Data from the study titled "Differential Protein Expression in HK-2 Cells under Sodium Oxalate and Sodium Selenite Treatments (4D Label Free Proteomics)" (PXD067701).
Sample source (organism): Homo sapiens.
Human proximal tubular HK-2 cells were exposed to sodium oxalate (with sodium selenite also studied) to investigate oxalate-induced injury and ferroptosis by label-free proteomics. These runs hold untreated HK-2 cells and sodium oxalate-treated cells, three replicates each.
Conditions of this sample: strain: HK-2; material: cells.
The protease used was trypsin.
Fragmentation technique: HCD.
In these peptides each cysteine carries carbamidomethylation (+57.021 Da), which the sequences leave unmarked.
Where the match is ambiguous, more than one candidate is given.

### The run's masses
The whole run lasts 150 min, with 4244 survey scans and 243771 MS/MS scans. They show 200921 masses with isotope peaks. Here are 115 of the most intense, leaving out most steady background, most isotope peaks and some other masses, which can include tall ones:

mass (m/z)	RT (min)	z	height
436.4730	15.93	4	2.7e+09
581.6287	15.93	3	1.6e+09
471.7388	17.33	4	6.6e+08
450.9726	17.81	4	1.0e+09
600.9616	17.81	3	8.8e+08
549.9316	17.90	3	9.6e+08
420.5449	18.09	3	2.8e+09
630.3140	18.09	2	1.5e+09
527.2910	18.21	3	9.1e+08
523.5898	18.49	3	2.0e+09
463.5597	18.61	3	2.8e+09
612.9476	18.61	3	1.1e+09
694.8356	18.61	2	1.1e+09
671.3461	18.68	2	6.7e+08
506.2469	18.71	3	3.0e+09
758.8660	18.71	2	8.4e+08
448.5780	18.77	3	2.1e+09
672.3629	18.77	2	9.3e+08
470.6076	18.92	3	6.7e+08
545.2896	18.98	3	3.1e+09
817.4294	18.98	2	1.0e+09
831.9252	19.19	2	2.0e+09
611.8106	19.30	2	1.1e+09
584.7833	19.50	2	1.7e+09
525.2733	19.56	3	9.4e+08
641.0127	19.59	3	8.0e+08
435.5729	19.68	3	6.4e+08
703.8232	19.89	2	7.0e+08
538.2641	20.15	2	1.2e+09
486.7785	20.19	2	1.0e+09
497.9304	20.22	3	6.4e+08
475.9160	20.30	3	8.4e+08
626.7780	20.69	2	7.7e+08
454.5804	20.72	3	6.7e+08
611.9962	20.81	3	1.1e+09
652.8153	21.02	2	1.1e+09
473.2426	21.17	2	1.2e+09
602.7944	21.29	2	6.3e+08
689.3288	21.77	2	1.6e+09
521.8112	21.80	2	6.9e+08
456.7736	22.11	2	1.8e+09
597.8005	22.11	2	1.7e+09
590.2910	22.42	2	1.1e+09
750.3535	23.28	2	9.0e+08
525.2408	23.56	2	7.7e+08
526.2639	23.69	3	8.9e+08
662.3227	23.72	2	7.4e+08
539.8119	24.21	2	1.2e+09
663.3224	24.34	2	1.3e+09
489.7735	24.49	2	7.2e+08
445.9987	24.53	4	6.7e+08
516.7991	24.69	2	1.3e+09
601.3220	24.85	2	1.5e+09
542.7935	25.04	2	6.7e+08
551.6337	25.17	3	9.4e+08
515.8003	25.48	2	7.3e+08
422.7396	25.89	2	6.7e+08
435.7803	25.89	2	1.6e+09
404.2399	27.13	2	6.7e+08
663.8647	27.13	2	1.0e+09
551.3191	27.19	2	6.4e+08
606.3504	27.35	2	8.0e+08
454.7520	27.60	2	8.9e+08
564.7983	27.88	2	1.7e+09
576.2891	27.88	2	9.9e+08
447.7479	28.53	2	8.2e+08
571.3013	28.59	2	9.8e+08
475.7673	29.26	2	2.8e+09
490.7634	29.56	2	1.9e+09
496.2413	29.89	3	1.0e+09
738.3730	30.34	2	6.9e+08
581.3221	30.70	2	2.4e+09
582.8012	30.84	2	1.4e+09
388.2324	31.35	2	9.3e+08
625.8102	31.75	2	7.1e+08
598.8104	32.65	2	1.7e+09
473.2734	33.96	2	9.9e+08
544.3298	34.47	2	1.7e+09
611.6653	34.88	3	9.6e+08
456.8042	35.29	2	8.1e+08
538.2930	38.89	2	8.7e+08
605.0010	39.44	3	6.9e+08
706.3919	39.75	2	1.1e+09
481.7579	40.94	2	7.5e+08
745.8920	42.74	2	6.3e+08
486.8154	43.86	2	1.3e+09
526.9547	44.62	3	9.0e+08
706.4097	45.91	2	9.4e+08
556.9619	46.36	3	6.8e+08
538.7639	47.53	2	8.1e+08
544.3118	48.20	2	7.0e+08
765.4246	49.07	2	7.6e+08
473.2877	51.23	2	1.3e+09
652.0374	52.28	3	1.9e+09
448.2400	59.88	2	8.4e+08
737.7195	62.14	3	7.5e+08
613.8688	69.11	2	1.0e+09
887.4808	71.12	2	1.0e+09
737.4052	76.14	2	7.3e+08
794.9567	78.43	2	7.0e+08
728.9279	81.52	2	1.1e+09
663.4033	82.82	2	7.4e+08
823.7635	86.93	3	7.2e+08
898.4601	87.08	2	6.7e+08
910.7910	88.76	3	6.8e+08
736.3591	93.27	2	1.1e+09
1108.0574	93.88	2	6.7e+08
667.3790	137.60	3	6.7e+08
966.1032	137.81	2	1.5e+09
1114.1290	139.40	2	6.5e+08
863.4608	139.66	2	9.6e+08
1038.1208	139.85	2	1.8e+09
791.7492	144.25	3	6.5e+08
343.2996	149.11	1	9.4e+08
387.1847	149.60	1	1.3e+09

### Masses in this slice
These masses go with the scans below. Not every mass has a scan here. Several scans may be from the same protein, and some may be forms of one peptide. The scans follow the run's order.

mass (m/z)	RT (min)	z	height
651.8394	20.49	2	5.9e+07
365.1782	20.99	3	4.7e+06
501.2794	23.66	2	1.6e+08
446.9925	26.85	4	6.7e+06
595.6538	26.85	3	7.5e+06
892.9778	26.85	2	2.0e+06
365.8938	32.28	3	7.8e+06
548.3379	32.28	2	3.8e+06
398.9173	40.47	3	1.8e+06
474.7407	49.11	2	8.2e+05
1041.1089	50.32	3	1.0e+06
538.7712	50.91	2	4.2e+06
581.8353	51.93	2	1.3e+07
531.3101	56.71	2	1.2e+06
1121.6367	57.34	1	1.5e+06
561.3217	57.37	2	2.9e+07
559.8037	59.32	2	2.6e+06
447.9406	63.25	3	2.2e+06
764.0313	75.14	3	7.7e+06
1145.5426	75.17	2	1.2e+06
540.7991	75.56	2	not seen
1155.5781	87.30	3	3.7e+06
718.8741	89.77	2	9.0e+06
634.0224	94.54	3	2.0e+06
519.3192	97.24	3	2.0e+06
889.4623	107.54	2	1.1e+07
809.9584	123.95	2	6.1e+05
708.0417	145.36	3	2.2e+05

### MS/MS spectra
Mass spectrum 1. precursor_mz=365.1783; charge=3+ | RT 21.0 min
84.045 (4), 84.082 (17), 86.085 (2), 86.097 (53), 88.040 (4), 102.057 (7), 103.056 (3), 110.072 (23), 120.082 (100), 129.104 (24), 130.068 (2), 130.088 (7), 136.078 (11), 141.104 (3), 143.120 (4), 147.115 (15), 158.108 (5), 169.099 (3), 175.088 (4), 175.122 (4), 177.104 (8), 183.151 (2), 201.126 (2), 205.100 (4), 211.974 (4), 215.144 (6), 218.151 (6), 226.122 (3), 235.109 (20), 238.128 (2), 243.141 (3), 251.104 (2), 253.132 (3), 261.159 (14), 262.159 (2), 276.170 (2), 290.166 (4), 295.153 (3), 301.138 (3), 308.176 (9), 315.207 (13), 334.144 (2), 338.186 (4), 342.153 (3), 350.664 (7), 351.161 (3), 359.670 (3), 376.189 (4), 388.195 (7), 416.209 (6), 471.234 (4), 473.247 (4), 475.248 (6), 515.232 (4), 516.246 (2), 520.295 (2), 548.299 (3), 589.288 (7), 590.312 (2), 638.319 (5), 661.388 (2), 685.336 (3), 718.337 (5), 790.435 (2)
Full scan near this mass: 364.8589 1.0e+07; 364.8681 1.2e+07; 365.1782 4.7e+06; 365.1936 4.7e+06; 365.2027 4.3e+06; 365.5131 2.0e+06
Proposed sequence: DFLENHYR - 80%
Source protein: Complement C3 (C3, Q2UVX4, Bos taurus), a common contaminant, if the peptide is right
Annotation: {"y1": 175.122, "y2": 338.186, "y3": 475.248, "y3^2+": 238.128, "y4": 589.288, "y4^2+": 295.153, "y5": 718.337, "y5^2+": 359.670, "y6^2+": 416.209, "b3": 376.189, "y5-18^2+": 350.664, "y5-17^2+": 351.161, "a1": 88.040, "a2": 235.109, "immonium E-18": 84.045, "immonium L/I": 86.097, "immonium E": 102.057, "immonium H": 110.072, "immonium F": 120.082, "immonium Y": 136.078}

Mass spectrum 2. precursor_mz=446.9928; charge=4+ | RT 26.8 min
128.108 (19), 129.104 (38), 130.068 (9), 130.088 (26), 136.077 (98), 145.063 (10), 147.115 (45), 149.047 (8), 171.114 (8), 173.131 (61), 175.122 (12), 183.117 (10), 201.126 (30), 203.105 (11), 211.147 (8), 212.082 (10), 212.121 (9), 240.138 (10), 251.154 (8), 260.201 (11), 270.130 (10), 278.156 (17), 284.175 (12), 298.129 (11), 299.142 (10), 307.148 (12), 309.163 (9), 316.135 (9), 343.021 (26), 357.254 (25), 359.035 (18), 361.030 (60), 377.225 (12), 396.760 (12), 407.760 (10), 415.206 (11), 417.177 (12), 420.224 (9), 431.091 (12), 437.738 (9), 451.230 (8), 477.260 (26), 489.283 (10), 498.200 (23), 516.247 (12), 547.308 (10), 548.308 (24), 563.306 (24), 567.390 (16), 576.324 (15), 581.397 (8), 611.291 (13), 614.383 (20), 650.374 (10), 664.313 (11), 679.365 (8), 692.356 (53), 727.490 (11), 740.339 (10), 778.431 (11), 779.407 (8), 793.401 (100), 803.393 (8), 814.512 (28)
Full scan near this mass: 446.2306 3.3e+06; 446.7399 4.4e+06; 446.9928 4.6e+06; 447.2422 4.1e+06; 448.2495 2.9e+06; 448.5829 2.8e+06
Proposed sequence: GSYHSLYYSIEKPLK - 99%
Source protein: Very-long-chain (3R)-3-hydroxyacyl-CoA dehydratase 2 (HACD2, Q6Y1H2)
Annotation: {"y1": 147.115, "y2": 260.201, "y3": 357.254, "y5": 614.383, "y6": 727.490, "y7": 814.512, "y7^2+": 407.760, "y8^2+": 489.283, "b2": 145.063, "y1-18": 129.104, "y1-17": 130.088, "immonium Y": 136.077}

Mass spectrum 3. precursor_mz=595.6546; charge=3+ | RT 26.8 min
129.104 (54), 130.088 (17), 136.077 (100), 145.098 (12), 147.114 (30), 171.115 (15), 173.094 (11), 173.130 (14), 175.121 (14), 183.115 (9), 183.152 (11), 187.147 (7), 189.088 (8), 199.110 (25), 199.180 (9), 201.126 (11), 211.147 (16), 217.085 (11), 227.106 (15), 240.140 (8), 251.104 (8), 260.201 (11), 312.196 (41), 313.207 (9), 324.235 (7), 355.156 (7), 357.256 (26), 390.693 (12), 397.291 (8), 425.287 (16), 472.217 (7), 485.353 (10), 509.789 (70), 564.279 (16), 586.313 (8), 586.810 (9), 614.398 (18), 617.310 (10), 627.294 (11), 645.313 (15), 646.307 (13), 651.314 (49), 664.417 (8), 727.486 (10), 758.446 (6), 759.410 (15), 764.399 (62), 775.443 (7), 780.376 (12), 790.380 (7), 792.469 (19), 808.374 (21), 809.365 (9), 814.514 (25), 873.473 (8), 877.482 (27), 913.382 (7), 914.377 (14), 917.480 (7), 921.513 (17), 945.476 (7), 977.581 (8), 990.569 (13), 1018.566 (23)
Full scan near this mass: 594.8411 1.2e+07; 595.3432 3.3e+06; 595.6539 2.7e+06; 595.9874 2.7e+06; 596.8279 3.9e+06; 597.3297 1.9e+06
The same neutral mass as scan 2, at another charge and at about the same time. The peaks in common include that scan's y1, y2, y3, y5, y6 and y7.
Proposed sequence: GSYHSLYYSIEKPLK - 99%
Source protein: Very-long-chain (3R)-3-hydroxyacyl-CoA dehydratase 2 (HACD2, Q6Y1H2)
Annotation: {"y1": 147.114, "y2": 260.201, "y3": 357.256, "y4": 485.353, "y5": 614.398, "y6": 727.486, "y7": 814.514, "y8": 977.581, "b6": 645.313, "b7": 808.374, "y1-18": 129.104, "y1-17": 130.088, "b6-18": 627.294, "a6": 617.310, "a7": 780.376, "immonium Y": 136.077}

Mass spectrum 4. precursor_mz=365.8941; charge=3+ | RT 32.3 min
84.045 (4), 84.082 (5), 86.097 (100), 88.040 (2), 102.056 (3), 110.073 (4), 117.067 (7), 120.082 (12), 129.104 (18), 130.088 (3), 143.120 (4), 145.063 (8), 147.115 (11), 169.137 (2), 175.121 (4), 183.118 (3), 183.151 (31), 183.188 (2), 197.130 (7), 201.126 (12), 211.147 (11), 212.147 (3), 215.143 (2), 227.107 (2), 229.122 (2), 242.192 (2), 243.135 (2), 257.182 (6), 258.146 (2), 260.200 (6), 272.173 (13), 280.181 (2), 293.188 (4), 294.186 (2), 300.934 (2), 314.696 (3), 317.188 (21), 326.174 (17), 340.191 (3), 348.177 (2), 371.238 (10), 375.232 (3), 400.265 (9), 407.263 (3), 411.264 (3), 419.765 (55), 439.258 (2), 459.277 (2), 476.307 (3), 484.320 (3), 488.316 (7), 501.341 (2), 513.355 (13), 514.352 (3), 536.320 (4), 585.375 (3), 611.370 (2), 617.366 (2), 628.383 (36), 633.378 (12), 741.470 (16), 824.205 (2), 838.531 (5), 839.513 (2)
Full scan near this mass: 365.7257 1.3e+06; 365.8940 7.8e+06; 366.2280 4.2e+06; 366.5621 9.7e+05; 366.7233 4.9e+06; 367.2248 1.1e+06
Proposed sequence: SGLPLDIKPR - 99%
Source protein: RNA-binding protein with multiple splicing (RBPMS, Q93062)
Annotation: {"y1": 175.121, "y2": 272.173, "y3": 400.265, "y4": 513.355, "y4^2+": 257.182, "y5": 628.383, "y5^2+": 314.696, "y6": 741.470, "y6^2+": 371.238, "y7": 838.531, "y7^2+": 419.765, "y7^3+": 280.181, "y8^2+": 476.307, "b2": 145.063, "b3": 258.146, "a2": 117.067, "LP-28 internal": 183.151, "LD-28 internal": 201.126, "LP internal": 211.147, "LD internal": 229.122, "PLD internal": 326.174, "LPLD internal": 439.258, "immonium K-17": 84.082, "immonium L/I": 86.097, "immonium D": 88.040}

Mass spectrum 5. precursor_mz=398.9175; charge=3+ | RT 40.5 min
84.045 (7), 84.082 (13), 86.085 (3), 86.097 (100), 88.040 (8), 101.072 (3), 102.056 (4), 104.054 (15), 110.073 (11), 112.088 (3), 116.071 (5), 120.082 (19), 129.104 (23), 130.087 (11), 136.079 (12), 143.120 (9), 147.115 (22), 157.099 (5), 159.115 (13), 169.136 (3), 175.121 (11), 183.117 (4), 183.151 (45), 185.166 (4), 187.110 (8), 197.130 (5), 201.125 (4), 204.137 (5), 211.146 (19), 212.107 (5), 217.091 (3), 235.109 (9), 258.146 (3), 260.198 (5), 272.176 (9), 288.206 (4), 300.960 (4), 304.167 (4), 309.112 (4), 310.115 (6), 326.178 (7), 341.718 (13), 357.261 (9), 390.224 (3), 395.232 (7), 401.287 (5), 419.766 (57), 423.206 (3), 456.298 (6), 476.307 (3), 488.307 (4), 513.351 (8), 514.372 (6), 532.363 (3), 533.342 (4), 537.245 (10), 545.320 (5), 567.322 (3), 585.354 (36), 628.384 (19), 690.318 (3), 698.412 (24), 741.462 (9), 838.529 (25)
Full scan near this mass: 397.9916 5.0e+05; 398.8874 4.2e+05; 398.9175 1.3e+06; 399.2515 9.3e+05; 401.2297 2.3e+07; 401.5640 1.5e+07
Compared with scan 4, this peptide measures about 99.07 Da heavier. Shared peaks include that scan's y1, y2, y4, y5, y6, y7, y7^2+ and y8^2+.
Proposed sequence: VSGLPLDIKPR - 99%
Source protein: RNA-binding protein with multiple splicing (RBPMS, Q93062)
Annotation: {"y1": 175.121, "y2": 272.176, "y4": 513.351, "y5": 628.384, "y6": 741.462, "y7": 838.529, "y7^2+": 419.766, "y8^2+": 476.307, "b2": 187.110, "a2": 159.115, "SGL internal": 258.146, "immonium K-17": 84.082, "immonium L/I": 86.097, "immonium D": 88.040, "immonium R-17": 112.088}

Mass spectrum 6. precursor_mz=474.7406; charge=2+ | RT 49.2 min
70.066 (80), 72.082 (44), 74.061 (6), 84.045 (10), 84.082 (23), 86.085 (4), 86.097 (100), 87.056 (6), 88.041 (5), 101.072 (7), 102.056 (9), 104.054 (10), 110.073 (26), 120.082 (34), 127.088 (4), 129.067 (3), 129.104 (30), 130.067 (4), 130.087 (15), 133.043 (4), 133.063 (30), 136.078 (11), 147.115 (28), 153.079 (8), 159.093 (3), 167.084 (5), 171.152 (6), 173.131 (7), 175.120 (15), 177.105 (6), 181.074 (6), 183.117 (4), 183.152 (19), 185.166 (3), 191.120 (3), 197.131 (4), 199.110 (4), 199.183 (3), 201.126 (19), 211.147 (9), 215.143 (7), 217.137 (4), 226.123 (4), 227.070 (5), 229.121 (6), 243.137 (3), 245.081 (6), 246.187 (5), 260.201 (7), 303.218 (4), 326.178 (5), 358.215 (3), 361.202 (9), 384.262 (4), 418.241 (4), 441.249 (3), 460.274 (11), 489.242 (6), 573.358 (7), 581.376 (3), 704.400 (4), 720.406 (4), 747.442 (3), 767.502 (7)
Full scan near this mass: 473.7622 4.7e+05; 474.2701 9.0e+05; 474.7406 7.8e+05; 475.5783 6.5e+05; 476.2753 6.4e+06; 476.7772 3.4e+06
Proposed sequence: EDMLVWR - 75%
Source protein: LEM domain-containing protein 2 (LEMD2, Q8NC56), if the peptide is right
Annotation: {"y1": 175.120, "y2": 361.202, "y3": 460.274, "y4": 573.358, "y5": 704.400, "b2": 245.081, "b2-18": 227.070, "a1": 102.056, "immonium V": 72.082, "immonium E-18": 84.045, "immonium L/I": 86.097, "immonium D": 88.041, "immonium M": 104.054, "immonium W": 159.093}

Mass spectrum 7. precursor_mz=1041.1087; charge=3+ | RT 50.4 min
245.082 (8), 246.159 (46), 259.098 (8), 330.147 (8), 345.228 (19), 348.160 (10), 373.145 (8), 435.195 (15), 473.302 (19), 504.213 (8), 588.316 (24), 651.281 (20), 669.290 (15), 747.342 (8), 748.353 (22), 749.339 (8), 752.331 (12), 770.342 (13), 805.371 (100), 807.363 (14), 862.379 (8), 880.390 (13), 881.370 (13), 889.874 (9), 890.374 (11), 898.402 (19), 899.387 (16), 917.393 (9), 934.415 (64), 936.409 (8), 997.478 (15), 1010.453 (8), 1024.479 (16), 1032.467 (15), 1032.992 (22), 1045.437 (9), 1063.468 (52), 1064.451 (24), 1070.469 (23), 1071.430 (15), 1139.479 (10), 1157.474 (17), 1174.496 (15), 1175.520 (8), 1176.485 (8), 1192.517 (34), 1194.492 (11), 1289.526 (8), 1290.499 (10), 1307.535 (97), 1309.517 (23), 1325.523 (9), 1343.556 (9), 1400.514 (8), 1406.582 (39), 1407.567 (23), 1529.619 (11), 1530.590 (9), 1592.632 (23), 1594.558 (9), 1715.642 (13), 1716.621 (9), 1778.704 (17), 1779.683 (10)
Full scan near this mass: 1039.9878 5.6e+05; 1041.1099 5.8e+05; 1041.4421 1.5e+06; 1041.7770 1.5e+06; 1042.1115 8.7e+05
Proposed sequence: PSYSSFTQGDSWGEGEVDEEEGCDQVAR - 99%
Source protein: ADP-ribosylation factor-like protein 6-interacting protein 6 (ARL6IP6, Q8N6S5)
Annotation: {"y2": 246.159, "y3": 345.228, "y5": 588.316, "y6": 748.353, "y7": 805.371, "y8": 934.415, "y9": 1063.468, "y10": 1192.517, "y11": 1307.535, "y12": 1406.582, "y14": 1592.632, "y16": 1778.704, "y16^2+": 889.874, "y21^2+": 1176.485, "b3": 348.160, "b4": 435.195, "b6": 669.290, "b7": 770.342, "b8": 898.402, "b10": 1070.469, "b11": 1157.474, "b12": 1343.556, "b14": 1529.619, "y8-17": 917.393, "y9-18": 1045.437, "y10-18": 1174.496, "y11-18": 1289.526, "y11-17": 1290.499, "b3-18": 330.147, "b5-18": 504.213, "b6-18": 651.281, "b7-18": 752.331, "b8-18": 880.390, "b8-17": 881.370, "b11-18": 1139.479, "b12-18": 1325.523, "y16^2+ isotope": 890.374}

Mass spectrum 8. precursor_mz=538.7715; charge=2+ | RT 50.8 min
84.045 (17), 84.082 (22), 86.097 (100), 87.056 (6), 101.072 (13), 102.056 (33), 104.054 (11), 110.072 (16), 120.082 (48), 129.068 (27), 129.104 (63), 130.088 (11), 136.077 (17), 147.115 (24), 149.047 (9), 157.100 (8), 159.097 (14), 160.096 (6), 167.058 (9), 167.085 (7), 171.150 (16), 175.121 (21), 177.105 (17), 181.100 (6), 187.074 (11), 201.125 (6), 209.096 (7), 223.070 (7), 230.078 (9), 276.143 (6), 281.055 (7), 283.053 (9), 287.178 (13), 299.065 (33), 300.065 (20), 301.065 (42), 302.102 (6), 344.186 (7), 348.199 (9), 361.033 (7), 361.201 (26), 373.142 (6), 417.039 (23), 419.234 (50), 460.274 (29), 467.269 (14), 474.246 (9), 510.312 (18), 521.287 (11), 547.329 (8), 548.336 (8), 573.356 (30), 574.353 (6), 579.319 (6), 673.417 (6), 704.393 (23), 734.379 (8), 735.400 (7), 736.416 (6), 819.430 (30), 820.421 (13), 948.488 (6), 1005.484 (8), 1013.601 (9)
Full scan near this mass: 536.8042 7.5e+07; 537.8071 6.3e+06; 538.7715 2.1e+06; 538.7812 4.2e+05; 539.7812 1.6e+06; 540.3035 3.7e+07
Proposed sequence: AGEDMLVWR - 99%
Source protein: LEM domain-containing protein 2 (LEMD2, Q8NC56)
Annotation: {"y1": 175.121, "y2": 361.201, "y3": 460.274, "y4": 573.356, "y4^2+": 287.178, "y5": 704.393, "y6": 819.430, "y7": 948.488, "y8": 1005.484, "b2": 129.068, "b4": 373.142, "y5-17^2+": 344.186, "a2": 101.072, "GED internal": 302.102, "immonium E-18": 84.045, "immonium L/I": 86.097, "immonium E": 102.056, "immonium M": 104.054}

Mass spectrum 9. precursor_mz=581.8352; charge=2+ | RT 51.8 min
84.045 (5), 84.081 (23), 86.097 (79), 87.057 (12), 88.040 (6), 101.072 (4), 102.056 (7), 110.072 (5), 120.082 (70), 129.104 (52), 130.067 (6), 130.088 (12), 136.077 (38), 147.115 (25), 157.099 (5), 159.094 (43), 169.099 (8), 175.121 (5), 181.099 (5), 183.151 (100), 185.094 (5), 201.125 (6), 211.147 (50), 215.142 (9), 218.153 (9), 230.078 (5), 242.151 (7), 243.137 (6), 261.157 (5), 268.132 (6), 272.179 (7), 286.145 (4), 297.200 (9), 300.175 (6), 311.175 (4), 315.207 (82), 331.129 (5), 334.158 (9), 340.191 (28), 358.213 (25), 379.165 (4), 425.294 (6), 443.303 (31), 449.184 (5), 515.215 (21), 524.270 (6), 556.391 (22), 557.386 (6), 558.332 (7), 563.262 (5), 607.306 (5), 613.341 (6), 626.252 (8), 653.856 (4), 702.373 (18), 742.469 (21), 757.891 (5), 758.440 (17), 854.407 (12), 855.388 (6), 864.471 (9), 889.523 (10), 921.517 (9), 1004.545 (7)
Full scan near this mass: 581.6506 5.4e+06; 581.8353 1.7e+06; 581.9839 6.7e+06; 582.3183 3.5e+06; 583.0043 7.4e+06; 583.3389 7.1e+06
Proposed sequence: AGLYSISLPNK - 85%
Source protein: Very-long-chain (3R)-3-hydroxyacyl-CoA dehydratase 2 (HACD2, Q6Y1H2)
Annotation: {"y1": 147.115, "y2": 261.157, "y3": 358.213, "y5": 558.332, "y7": 758.440, "y8": 921.517, "b3": 242.151, "y1-18": 129.104, "y1-17": 130.088, "a2": 101.072, "immonium K-17": 84.081, "immonium L/I": 86.097, "immonium N": 87.057, "immonium Y": 136.077}

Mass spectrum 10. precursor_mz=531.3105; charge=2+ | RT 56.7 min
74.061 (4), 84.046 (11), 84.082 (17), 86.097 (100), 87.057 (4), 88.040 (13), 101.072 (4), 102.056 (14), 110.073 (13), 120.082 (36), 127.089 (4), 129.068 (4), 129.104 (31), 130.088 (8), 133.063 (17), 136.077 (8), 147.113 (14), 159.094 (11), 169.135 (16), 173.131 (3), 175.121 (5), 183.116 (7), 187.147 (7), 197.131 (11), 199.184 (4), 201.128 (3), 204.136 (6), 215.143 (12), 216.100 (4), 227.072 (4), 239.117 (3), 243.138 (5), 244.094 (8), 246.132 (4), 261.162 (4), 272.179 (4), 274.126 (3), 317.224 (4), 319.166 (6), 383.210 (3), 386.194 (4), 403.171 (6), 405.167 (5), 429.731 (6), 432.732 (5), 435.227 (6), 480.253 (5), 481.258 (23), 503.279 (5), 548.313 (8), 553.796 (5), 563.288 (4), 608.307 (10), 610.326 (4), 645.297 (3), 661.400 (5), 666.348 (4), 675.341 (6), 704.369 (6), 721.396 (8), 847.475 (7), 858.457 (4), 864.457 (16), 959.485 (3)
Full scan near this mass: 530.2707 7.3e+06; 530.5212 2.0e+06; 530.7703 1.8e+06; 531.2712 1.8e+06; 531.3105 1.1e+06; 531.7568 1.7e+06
Proposed sequence: LTWILSSNK - 99%
Source protein: LEM domain-containing protein 2 (LEMD2, Q8NC56)
Annotation: {"y1": 147.113, "y2": 261.162, "y4": 435.227, "y5": 548.313, "y6": 661.400, "y7": 847.475, "b2": 215.143, "y1-18": 129.104, "y1-17": 130.088, "b2-18": 197.131, "b3-18": 383.210, "a2": 187.147, "immonium T": 74.061, "immonium K-17": 84.082, "immonium L/I": 86.097, "immonium N": 87.057, "immonium W": 159.094}

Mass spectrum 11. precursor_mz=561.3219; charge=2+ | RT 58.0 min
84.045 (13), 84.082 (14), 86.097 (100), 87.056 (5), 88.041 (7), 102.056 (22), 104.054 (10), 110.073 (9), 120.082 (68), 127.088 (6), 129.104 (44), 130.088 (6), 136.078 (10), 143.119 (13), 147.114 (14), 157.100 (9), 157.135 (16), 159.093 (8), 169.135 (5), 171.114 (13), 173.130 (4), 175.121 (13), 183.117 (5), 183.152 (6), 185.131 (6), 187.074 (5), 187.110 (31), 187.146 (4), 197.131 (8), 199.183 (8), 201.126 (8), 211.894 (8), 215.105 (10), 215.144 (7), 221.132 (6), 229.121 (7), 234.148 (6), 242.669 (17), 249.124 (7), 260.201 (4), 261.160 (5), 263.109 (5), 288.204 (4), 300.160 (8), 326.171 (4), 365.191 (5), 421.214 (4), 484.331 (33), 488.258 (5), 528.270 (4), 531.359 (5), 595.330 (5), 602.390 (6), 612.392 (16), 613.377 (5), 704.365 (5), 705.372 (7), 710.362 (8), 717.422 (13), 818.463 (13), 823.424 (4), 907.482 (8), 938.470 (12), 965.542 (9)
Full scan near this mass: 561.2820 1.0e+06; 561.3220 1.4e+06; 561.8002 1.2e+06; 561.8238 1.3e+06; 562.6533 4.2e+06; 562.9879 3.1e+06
Proposed sequence: GVFTDAGLTLK - 95%
Source protein: Complement C3 (C3, Q2UVX4, Bos taurus), a common contaminant
Annotation: {"y1": 147.114, "y2": 260.201, "y5": 531.359, "y6": 602.390, "y7": 717.422, "y8": 818.463, "y9": 965.542, "b2": 157.100, "y1-17": 130.088, "a2": 129.104, "immonium K-17": 84.082, "immonium L/I": 86.097, "immonium D": 88.041, "immonium F": 120.082}

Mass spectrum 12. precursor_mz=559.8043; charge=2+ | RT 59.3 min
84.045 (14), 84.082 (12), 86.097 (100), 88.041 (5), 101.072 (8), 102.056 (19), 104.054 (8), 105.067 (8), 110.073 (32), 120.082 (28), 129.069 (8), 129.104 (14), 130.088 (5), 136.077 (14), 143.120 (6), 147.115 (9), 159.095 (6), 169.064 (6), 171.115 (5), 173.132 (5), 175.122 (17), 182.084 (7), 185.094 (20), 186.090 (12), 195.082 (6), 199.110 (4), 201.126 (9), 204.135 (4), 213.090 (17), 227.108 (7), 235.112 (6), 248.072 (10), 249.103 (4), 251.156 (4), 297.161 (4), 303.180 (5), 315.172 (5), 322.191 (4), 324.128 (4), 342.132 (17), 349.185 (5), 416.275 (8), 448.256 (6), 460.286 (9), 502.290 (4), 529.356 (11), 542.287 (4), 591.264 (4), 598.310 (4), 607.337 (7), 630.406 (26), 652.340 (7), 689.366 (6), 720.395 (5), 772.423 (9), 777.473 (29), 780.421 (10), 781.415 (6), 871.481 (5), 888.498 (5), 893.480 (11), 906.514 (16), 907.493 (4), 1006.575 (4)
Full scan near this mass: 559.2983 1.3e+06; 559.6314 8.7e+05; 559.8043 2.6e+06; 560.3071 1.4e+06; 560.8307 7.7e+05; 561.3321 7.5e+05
Proposed sequence: DPEFTLLQR - 99%
Source protein: WD repeat-containing protein 11 (WDR11, Q9BZH6)
Annotation: {"y1": 175.122, "y2": 303.180, "y4": 529.356, "y5": 630.406, "y6": 777.473, "y7": 906.514, "y8^2+": 502.290, "b2": 213.090, "b3": 342.132, "y7-18": 888.498, "b2-18": 195.082, "b3-18": 324.128, "a1": 88.041, "a2": 185.094, "immonium E-18": 84.045, "immonium L/I": 86.097, "immonium Q": 101.072, "immonium E": 102.056, "immonium F": 120.082}

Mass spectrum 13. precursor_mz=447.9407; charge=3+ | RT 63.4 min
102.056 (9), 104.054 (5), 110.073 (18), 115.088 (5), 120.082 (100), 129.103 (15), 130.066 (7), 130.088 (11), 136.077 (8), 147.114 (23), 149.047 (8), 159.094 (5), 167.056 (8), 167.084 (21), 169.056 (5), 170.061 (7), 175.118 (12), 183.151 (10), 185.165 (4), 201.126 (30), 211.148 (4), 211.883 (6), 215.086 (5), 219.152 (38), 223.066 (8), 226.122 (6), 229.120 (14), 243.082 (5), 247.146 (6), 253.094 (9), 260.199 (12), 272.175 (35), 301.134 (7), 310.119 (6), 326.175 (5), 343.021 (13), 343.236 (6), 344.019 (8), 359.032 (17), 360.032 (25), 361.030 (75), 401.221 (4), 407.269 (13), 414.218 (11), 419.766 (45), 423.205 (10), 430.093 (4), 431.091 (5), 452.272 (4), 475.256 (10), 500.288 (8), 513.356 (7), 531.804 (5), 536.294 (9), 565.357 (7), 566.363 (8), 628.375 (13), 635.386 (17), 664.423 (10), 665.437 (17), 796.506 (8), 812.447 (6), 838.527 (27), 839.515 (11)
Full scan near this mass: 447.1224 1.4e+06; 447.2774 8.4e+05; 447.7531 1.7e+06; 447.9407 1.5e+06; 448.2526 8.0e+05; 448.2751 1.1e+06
Against scan 5, the neutral mass is about 147.07 Da heavier. The peaks in common include scan 5's y1, y2, y4, y5, y7 and y7^2+.
Proposed sequence: FVSGLPLDIKPR - 99%
Source protein: RNA-binding protein with multiple splicing (RBPMS, Q93062)
Annotation: {"y1": 175.118, "y2": 272.175, "y4": 513.356, "y5": 628.375, "y7": 838.527, "y7^2+": 419.766, "b2": 247.146, "a2": 219.152, "PLD internal": 326.175, "immonium F": 120.082}

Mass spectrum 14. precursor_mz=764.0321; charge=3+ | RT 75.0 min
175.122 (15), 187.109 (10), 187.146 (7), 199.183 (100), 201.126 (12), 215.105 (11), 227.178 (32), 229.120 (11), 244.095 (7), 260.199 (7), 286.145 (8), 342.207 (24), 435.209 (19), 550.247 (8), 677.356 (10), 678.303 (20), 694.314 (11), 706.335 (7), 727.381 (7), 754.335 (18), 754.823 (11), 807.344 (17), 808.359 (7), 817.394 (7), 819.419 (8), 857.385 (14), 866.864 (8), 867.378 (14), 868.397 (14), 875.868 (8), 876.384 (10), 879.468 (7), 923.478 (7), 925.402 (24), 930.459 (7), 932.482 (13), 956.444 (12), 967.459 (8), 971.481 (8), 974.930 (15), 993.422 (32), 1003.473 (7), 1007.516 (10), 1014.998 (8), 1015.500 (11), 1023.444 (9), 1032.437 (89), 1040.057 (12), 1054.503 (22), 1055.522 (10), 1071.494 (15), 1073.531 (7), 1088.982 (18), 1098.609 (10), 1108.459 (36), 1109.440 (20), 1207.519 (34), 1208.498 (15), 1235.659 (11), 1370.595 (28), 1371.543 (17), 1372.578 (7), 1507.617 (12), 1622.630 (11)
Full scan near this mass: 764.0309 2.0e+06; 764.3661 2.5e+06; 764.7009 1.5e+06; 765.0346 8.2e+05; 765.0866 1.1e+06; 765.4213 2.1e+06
Proposed sequence: IIDVVQDHYVDWEQDMER - 99%
Source protein: LEM domain-containing protein 2 (LEMD2, Q8NC56)
Annotation: {"y1": 175.122, "y3": 435.209, "y5": 678.303, "y6": 807.344, "y7": 993.422, "y8": 1108.459, "y9": 1207.519, "y10": 1370.595, "y11": 1507.617, "y11^2+": 754.335, "y13^2+": 875.868, "y14^2+": 925.402, "y15^2+": 974.930, "y16^2+": 1032.437, "y17^2+": 1088.982, "b2": 227.178, "b3": 342.207, "y13-18^2+": 866.864, "y16-18^2+": 1023.444, "a2": 199.183, "DV-28 internal": 187.109, "ID-28 internal": 201.126, "DV internal": 215.105, "ID internal": 229.120, "QD internal": 244.095}

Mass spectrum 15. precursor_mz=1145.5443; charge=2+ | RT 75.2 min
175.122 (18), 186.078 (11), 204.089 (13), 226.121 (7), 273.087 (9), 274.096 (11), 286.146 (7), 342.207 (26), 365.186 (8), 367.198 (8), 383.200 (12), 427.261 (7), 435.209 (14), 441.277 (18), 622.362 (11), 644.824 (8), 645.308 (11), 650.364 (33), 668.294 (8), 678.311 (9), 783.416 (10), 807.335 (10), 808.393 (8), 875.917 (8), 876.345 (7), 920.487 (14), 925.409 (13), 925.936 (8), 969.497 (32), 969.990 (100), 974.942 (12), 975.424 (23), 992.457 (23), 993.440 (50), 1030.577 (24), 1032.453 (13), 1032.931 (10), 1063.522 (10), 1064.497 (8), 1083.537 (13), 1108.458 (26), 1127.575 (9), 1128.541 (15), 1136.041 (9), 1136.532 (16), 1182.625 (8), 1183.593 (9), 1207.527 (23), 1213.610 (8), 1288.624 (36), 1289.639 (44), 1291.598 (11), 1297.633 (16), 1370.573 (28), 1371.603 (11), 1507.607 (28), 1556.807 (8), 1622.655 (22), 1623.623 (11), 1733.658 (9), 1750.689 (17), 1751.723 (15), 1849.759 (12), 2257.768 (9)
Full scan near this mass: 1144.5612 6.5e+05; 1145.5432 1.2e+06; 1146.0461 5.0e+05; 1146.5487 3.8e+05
Same neutral mass as scan 14, at another charge and at about the same time. Shared peaks include that scan's y6, y8, y9, y10, y11, y14^2+, y15^2+ and y16^2+.
Proposed sequence: IIDVVQDHYVDWEQDMER - 99%
Source protein: LEM domain-containing protein 2 (LEMD2, Q8NC56)
Annotation: {"y1": 175.122, "y3": 435.209, "y6": 807.335, "y8": 1108.458, "y9": 1207.527, "y10": 1370.573, "y11": 1507.607, "y12": 1622.655, "y13": 1750.689, "y14": 1849.759, "y14^2+": 925.409, "y15^2+": 974.942, "y16^2+": 1032.453, "b3": 342.207, "b4": 441.277, "b7": 783.416, "b8": 920.487, "b9": 1083.537, "b10": 1182.625, "b11": 1297.633, "y2-18": 286.146, "y7-18": 975.424, "y13-17": 1733.658, "prec-18^2+": 1136.532, "IDVV internal": 427.261}

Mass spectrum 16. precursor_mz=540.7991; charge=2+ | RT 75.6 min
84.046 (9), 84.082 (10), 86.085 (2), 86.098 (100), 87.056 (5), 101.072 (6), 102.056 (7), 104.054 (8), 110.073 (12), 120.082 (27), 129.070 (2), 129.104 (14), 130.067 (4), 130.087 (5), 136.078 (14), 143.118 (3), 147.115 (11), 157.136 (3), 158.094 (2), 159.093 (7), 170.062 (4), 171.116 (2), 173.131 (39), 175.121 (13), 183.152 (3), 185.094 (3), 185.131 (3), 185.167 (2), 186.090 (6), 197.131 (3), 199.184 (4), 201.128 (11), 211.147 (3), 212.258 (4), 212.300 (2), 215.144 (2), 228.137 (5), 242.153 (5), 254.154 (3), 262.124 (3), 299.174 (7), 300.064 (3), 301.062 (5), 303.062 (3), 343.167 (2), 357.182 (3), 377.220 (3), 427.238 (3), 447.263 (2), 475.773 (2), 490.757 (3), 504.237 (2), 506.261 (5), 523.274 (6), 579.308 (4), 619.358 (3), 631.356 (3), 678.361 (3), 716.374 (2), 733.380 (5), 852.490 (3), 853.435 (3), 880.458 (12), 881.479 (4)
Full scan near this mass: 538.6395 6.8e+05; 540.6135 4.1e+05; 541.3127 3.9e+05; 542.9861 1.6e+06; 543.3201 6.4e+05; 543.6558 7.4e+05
Proposed sequence: SIFNIEMVK - 90%
Source protein: ATP synthase mitochondrial F1 complex assembly factor 1 (ATPAF1, Q5TC12)
Annotation: {"y1": 147.115, "y3": 377.220, "y4": 506.261, "y5": 619.358, "y6": 733.380, "y7": 880.458, "y1-17": 130.087, "y6-17": 716.374, "a2": 173.131, "immonium K-17": 84.082, "immonium L/I": 86.098, "immonium N": 87.056, "immonium E": 102.056, "immonium M": 104.054, "immonium F": 120.082}

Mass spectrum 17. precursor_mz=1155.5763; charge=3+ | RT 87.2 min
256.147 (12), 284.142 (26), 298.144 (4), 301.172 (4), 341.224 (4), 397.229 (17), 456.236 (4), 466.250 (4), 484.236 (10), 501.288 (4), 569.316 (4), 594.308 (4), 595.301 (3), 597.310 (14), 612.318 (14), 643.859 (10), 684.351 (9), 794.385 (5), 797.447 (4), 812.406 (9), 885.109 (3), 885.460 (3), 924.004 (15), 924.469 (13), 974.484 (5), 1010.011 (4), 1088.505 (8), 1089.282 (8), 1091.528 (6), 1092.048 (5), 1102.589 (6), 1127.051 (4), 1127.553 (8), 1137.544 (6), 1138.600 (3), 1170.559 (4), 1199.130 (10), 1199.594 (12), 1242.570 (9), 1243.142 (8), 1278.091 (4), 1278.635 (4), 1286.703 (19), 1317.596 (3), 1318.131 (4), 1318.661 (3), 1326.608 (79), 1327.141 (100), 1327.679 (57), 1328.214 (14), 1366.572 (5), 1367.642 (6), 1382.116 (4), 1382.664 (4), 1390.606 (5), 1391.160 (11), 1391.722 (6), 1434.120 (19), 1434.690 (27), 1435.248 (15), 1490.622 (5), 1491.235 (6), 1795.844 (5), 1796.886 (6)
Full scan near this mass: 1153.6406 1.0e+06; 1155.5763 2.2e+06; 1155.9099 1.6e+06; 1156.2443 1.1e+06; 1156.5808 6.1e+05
Proposed sequence: no peptide assigned

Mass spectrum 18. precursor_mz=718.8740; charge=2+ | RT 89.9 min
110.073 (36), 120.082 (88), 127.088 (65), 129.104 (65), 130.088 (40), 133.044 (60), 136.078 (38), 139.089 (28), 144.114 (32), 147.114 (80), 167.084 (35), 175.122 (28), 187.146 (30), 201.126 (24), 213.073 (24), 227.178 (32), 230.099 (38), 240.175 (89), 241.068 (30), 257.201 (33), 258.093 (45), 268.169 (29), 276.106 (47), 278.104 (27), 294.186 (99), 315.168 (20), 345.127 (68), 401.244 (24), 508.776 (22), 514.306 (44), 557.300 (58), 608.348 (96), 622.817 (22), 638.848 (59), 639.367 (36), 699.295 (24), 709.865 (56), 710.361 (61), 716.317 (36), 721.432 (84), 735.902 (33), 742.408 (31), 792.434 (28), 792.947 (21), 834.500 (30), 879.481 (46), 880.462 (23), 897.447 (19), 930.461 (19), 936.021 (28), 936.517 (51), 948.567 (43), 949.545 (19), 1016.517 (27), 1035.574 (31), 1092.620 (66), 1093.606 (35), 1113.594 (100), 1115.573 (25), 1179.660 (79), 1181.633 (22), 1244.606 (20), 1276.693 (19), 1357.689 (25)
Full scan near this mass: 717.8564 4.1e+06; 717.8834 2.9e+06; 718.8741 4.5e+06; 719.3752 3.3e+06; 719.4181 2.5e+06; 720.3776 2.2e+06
Proposed sequence: CPSGSNIISNLFK - 99%
Source protein: CD81 antigen (CD81, P60033)
Annotation: {"y1": 147.114, "y2": 294.186, "y5": 608.348, "y6": 721.432, "y7": 834.500, "y8": 948.567, "y9": 1035.574, "y10": 1092.620, "y11": 1179.660, "y12": 1276.693, "y12^2+": 638.848, "b2": 258.093, "b3": 345.127, "b7": 716.317, "y1-18": 129.104, "y1-17": 130.088, "b7-17": 699.295, "a1": 133.044, "a2": 230.099, "prec-18^2+": 709.865, "prec-17^2+": 710.361, "IS internal": 201.126, "II internal": 227.178, "SNI internal": 315.168, "immonium F": 120.082}

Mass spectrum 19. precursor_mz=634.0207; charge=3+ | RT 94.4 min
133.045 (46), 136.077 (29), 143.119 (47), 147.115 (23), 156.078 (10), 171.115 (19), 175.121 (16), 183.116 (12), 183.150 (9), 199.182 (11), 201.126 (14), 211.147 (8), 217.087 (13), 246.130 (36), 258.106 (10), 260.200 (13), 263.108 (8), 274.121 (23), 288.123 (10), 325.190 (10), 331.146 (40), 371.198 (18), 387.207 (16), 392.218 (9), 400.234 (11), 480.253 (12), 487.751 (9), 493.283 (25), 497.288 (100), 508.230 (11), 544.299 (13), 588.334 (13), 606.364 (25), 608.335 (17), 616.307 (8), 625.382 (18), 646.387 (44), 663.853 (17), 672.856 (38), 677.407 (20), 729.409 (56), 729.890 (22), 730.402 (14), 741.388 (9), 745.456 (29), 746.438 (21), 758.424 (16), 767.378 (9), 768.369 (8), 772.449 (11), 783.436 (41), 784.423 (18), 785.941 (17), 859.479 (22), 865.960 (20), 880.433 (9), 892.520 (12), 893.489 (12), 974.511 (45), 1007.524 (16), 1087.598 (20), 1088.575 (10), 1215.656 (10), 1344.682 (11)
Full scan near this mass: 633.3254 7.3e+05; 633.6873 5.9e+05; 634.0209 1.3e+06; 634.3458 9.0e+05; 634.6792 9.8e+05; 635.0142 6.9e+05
Proposed sequence: LSLEIEQLELQRDSAR - 90%
Source protein: C4b-binding protein alpha chain (C4BPA, P04003)
Annotation: {"y1": 175.121, "y8": 974.511, "y8^2+": 487.751, "y9": 1087.598, "y9^2+": 544.299, "y10": 1215.656, "y10^2+": 608.335, "y11": 1344.682, "y11^2+": 672.856, "y12^2+": 729.409, "b2": 201.126, "b13^2+": 784.423, "y11-18^2+": 663.853, "b2-18": 183.116}

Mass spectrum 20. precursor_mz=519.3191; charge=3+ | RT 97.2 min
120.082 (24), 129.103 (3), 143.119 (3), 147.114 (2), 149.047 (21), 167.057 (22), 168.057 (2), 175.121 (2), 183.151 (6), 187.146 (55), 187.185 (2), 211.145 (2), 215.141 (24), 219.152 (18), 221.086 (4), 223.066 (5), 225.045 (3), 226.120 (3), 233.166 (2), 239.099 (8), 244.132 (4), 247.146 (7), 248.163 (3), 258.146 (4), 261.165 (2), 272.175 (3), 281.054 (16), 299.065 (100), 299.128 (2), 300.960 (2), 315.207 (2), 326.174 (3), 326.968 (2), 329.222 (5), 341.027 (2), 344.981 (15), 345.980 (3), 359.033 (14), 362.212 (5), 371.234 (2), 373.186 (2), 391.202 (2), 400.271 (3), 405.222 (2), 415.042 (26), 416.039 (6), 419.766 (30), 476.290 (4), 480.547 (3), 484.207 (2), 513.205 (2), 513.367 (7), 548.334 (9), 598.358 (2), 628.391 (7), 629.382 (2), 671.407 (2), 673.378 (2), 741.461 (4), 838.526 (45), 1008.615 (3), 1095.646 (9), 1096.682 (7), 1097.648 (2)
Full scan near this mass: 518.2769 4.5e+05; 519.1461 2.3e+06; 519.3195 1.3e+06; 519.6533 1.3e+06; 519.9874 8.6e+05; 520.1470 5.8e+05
Against scan 13, this peptide measures about 214.14 Da heavier. Recurring here: scan 13's y1, y2, y7 and y7^2+.
Proposed sequence: TLFVSGLPLDIKPR - 99%
Source protein: RNA-binding protein with multiple splicing (RBPMS, Q93062)
Annotation: {"y1": 175.121, "y2": 272.175, "y3": 400.271, "y5": 628.391, "y6": 741.461, "y6^2+": 371.234, "y7": 838.526, "y7^2+": 419.766, "y9": 1008.615, "y10": 1095.646, "y10^2+": 548.334, "y12^2+": 671.407, "b2": 215.141, "b3": 362.212, "a2": 187.146, "VSG-18 internal": 226.120, "VSG internal": 244.132, "SGL internal": 258.146, "PLD internal": 326.174, "FVSG internal": 391.202, "immonium F": 120.082}

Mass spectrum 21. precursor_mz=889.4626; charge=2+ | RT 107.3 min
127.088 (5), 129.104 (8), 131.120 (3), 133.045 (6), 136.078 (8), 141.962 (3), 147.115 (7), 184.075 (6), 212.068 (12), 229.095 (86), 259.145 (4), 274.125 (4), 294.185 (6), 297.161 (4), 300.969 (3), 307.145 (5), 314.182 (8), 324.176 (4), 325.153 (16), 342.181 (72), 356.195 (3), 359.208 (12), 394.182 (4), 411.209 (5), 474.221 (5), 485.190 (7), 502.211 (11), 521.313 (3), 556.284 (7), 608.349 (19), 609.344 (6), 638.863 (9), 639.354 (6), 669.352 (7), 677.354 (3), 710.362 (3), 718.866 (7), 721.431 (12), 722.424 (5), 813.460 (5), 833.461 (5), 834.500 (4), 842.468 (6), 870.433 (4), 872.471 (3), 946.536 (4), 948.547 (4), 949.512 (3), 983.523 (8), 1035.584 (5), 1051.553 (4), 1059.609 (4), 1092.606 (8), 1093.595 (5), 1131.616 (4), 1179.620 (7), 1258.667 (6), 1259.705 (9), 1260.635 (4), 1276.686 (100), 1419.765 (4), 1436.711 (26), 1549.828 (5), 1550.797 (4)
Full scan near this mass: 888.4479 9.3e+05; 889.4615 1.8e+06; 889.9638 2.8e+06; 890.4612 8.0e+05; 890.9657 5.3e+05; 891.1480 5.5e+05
Compared with scan 18, this peptide measures about 341.18 Da heavier. The peaks in common include that scan's y5, y6, y7, y8, y9, y10, y12 and y12^2+.
Proposed sequence: NNLCPSGSNIISNLFK - 99%
Source protein: CD81 antigen (CD81, P60033)
Annotation: {"y1": 147.115, "y2": 294.185, "y4": 521.313, "y5": 608.349, "y6": 721.431, "y7": 834.500, "y8": 948.547, "y9": 1035.584, "y10": 1092.606, "y11": 1179.620, "y12": 1276.686, "y12^2+": 638.863, "y13": 1436.711, "y13^2+": 718.866, "y14": 1549.828, "b2": 229.095, "b3": 342.181, "b4": 502.211, "y1-18": 129.104, "y12-18": 1258.667, "y13-17^2+": 710.362, "b2-17": 212.068, "b3-17": 325.153, "b4-17": 485.190, "a3": 314.182, "LC internal": 274.125, "immonium C(cam)": 133.045}

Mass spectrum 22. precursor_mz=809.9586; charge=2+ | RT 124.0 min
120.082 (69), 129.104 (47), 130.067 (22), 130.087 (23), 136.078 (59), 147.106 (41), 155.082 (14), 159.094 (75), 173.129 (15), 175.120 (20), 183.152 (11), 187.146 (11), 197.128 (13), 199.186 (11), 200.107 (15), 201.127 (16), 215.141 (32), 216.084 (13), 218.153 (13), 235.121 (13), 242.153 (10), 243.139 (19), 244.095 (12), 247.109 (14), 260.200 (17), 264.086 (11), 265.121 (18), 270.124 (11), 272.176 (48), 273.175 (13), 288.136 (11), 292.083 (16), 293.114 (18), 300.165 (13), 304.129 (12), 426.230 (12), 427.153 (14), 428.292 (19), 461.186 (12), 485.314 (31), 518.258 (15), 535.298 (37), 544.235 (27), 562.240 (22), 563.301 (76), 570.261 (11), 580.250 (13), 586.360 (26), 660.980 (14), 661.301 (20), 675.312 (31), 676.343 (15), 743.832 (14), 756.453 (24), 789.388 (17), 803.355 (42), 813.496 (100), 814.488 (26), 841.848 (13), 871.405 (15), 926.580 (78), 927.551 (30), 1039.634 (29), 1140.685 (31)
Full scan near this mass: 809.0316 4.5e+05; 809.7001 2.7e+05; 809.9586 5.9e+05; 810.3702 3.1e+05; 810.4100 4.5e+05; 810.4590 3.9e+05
Proposed sequence: EYWTLIGGITGPIAK - 99%
Source protein: Protein S100-A16 (S100A16, Q96FQ6)
Annotation: {"y2": 218.153, "y4": 428.292, "y5": 485.314, "y6": 586.360, "y8": 756.453, "y9": 813.496, "y10": 926.580, "y11": 1039.634, "y12": 1140.685, "b2": 293.114, "b4": 580.250, "y1-18": 129.104, "y1-17": 130.087, "y2-17": 201.127, "b3-18": 461.186, "b4-18": 562.240, "b5-18": 675.312, "a2": 265.121, "immonium Y": 136.078, "immonium W": 159.094}

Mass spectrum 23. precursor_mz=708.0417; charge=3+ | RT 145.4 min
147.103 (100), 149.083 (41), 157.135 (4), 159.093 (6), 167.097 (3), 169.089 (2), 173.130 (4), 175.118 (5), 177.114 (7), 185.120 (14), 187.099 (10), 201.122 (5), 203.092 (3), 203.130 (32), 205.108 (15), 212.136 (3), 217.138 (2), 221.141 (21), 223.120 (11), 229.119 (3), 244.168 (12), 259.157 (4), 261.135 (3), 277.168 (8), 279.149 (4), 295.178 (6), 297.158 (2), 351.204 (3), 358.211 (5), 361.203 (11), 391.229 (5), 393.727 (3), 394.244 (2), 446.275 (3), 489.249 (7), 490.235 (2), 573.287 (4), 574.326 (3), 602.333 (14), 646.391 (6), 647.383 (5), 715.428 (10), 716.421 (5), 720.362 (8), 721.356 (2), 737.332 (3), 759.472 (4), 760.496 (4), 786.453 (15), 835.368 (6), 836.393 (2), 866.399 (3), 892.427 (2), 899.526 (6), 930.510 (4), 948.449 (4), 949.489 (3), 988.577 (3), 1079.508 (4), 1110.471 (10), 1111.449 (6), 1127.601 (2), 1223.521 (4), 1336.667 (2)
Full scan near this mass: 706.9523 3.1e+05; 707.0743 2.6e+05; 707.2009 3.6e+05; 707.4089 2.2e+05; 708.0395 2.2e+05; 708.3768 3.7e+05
Proposed sequence: ALAFNTLQALMLDFPDWR - 90%
Source protein: Protein furry homolog-like (FRYL, O94915)
Annotation: {"y1": 175.118, "y2": 361.203, "y4": 573.287, "y5": 720.362, "y6": 835.368, "y7": 948.449, "y8": 1079.508, "b9": 930.510, "a2": 157.135, "immonium W": 159.093}

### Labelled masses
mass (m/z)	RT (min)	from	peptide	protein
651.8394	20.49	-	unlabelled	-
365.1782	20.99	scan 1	DFLENHYR (uncertain)	C3 of Bos taurus, a contaminant, if the peptide is right
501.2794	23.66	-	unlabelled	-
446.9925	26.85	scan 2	GSYHSLYYSIEKPLK	HACD2
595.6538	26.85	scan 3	GSYHSLYYSIEKPLK	HACD2
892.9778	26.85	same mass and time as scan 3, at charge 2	GSYHSLYYSIEKPLK	HACD2
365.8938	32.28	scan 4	SGLPLDIKPR	RBPMS
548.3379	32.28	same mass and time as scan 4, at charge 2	SGLPLDIKPR	RBPMS
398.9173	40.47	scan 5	VSGLPLDIKPR	RBPMS
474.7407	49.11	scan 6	EDMLVWR (uncertain)	LEMD2, if the peptide is right
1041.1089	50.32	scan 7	PSYSSFTQGDSWGEGEVDEEEGCDQVAR	ARL6IP6
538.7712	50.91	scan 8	AGEDMLVWR	LEMD2
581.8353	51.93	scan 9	AGLYSISLPNK	HACD2
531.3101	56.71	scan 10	LTWILSSNK	LEMD2
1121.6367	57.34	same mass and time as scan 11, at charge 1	GVFTDAGLTLK	C3 of Bos taurus, a contaminant
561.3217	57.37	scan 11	GVFTDAGLTLK	C3 of Bos taurus, a contaminant
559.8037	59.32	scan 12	DPEFTLLQR	WDR11
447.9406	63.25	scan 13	FVSGLPLDIKPR	RBPMS
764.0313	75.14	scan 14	IIDVVQDHYVDWEQDMER	LEMD2
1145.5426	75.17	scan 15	IIDVVQDHYVDWEQDMER	LEMD2
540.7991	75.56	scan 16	SIFNIEMVK	ATPAF1
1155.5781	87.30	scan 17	unlabelled	-
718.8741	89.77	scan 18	CPSGSNIISNLFK	CD81
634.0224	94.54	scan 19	LSLEIEQLELQRDSAR	C4BPA
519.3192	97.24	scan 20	TLFVSGLPLDIKPR	RBPMS
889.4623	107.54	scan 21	NNLCPSGSNIISNLFK	CD81
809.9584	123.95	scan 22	EYWTLIGGITGPIAK	S100A16
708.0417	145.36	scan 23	ALAFNTLQALMLDFPDWR	FRYL

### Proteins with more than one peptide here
- Scans 2, 3 and 9: 2 peptides of Very-long-chain (3R)-3-hydroxyacyl-CoA dehydratase 2 (HACD2, Q6Y1H2). These scans cover residues 68-82 and 197-207 of its 254 residues.
- Scans 4, 5, 13 and 20: 4 peptides of RNA-binding protein with multiple splicing (RBPMS, Q93062). These scans cover residues 25-38 of its 196 residues.
- Scans 8, 10, 14 and 15: 3 peptides of LEM domain-containing protein 2 (LEMD2, Q8NC56). These scans cover residues 324-332, 418-435 and 483-491 of its 503 residues. Scan 6 may belong here too.
- Scans 18 and 21: 2 peptides of CD81 antigen (CD81, P60033). These scans cover residues 172-187 of its 236 residues.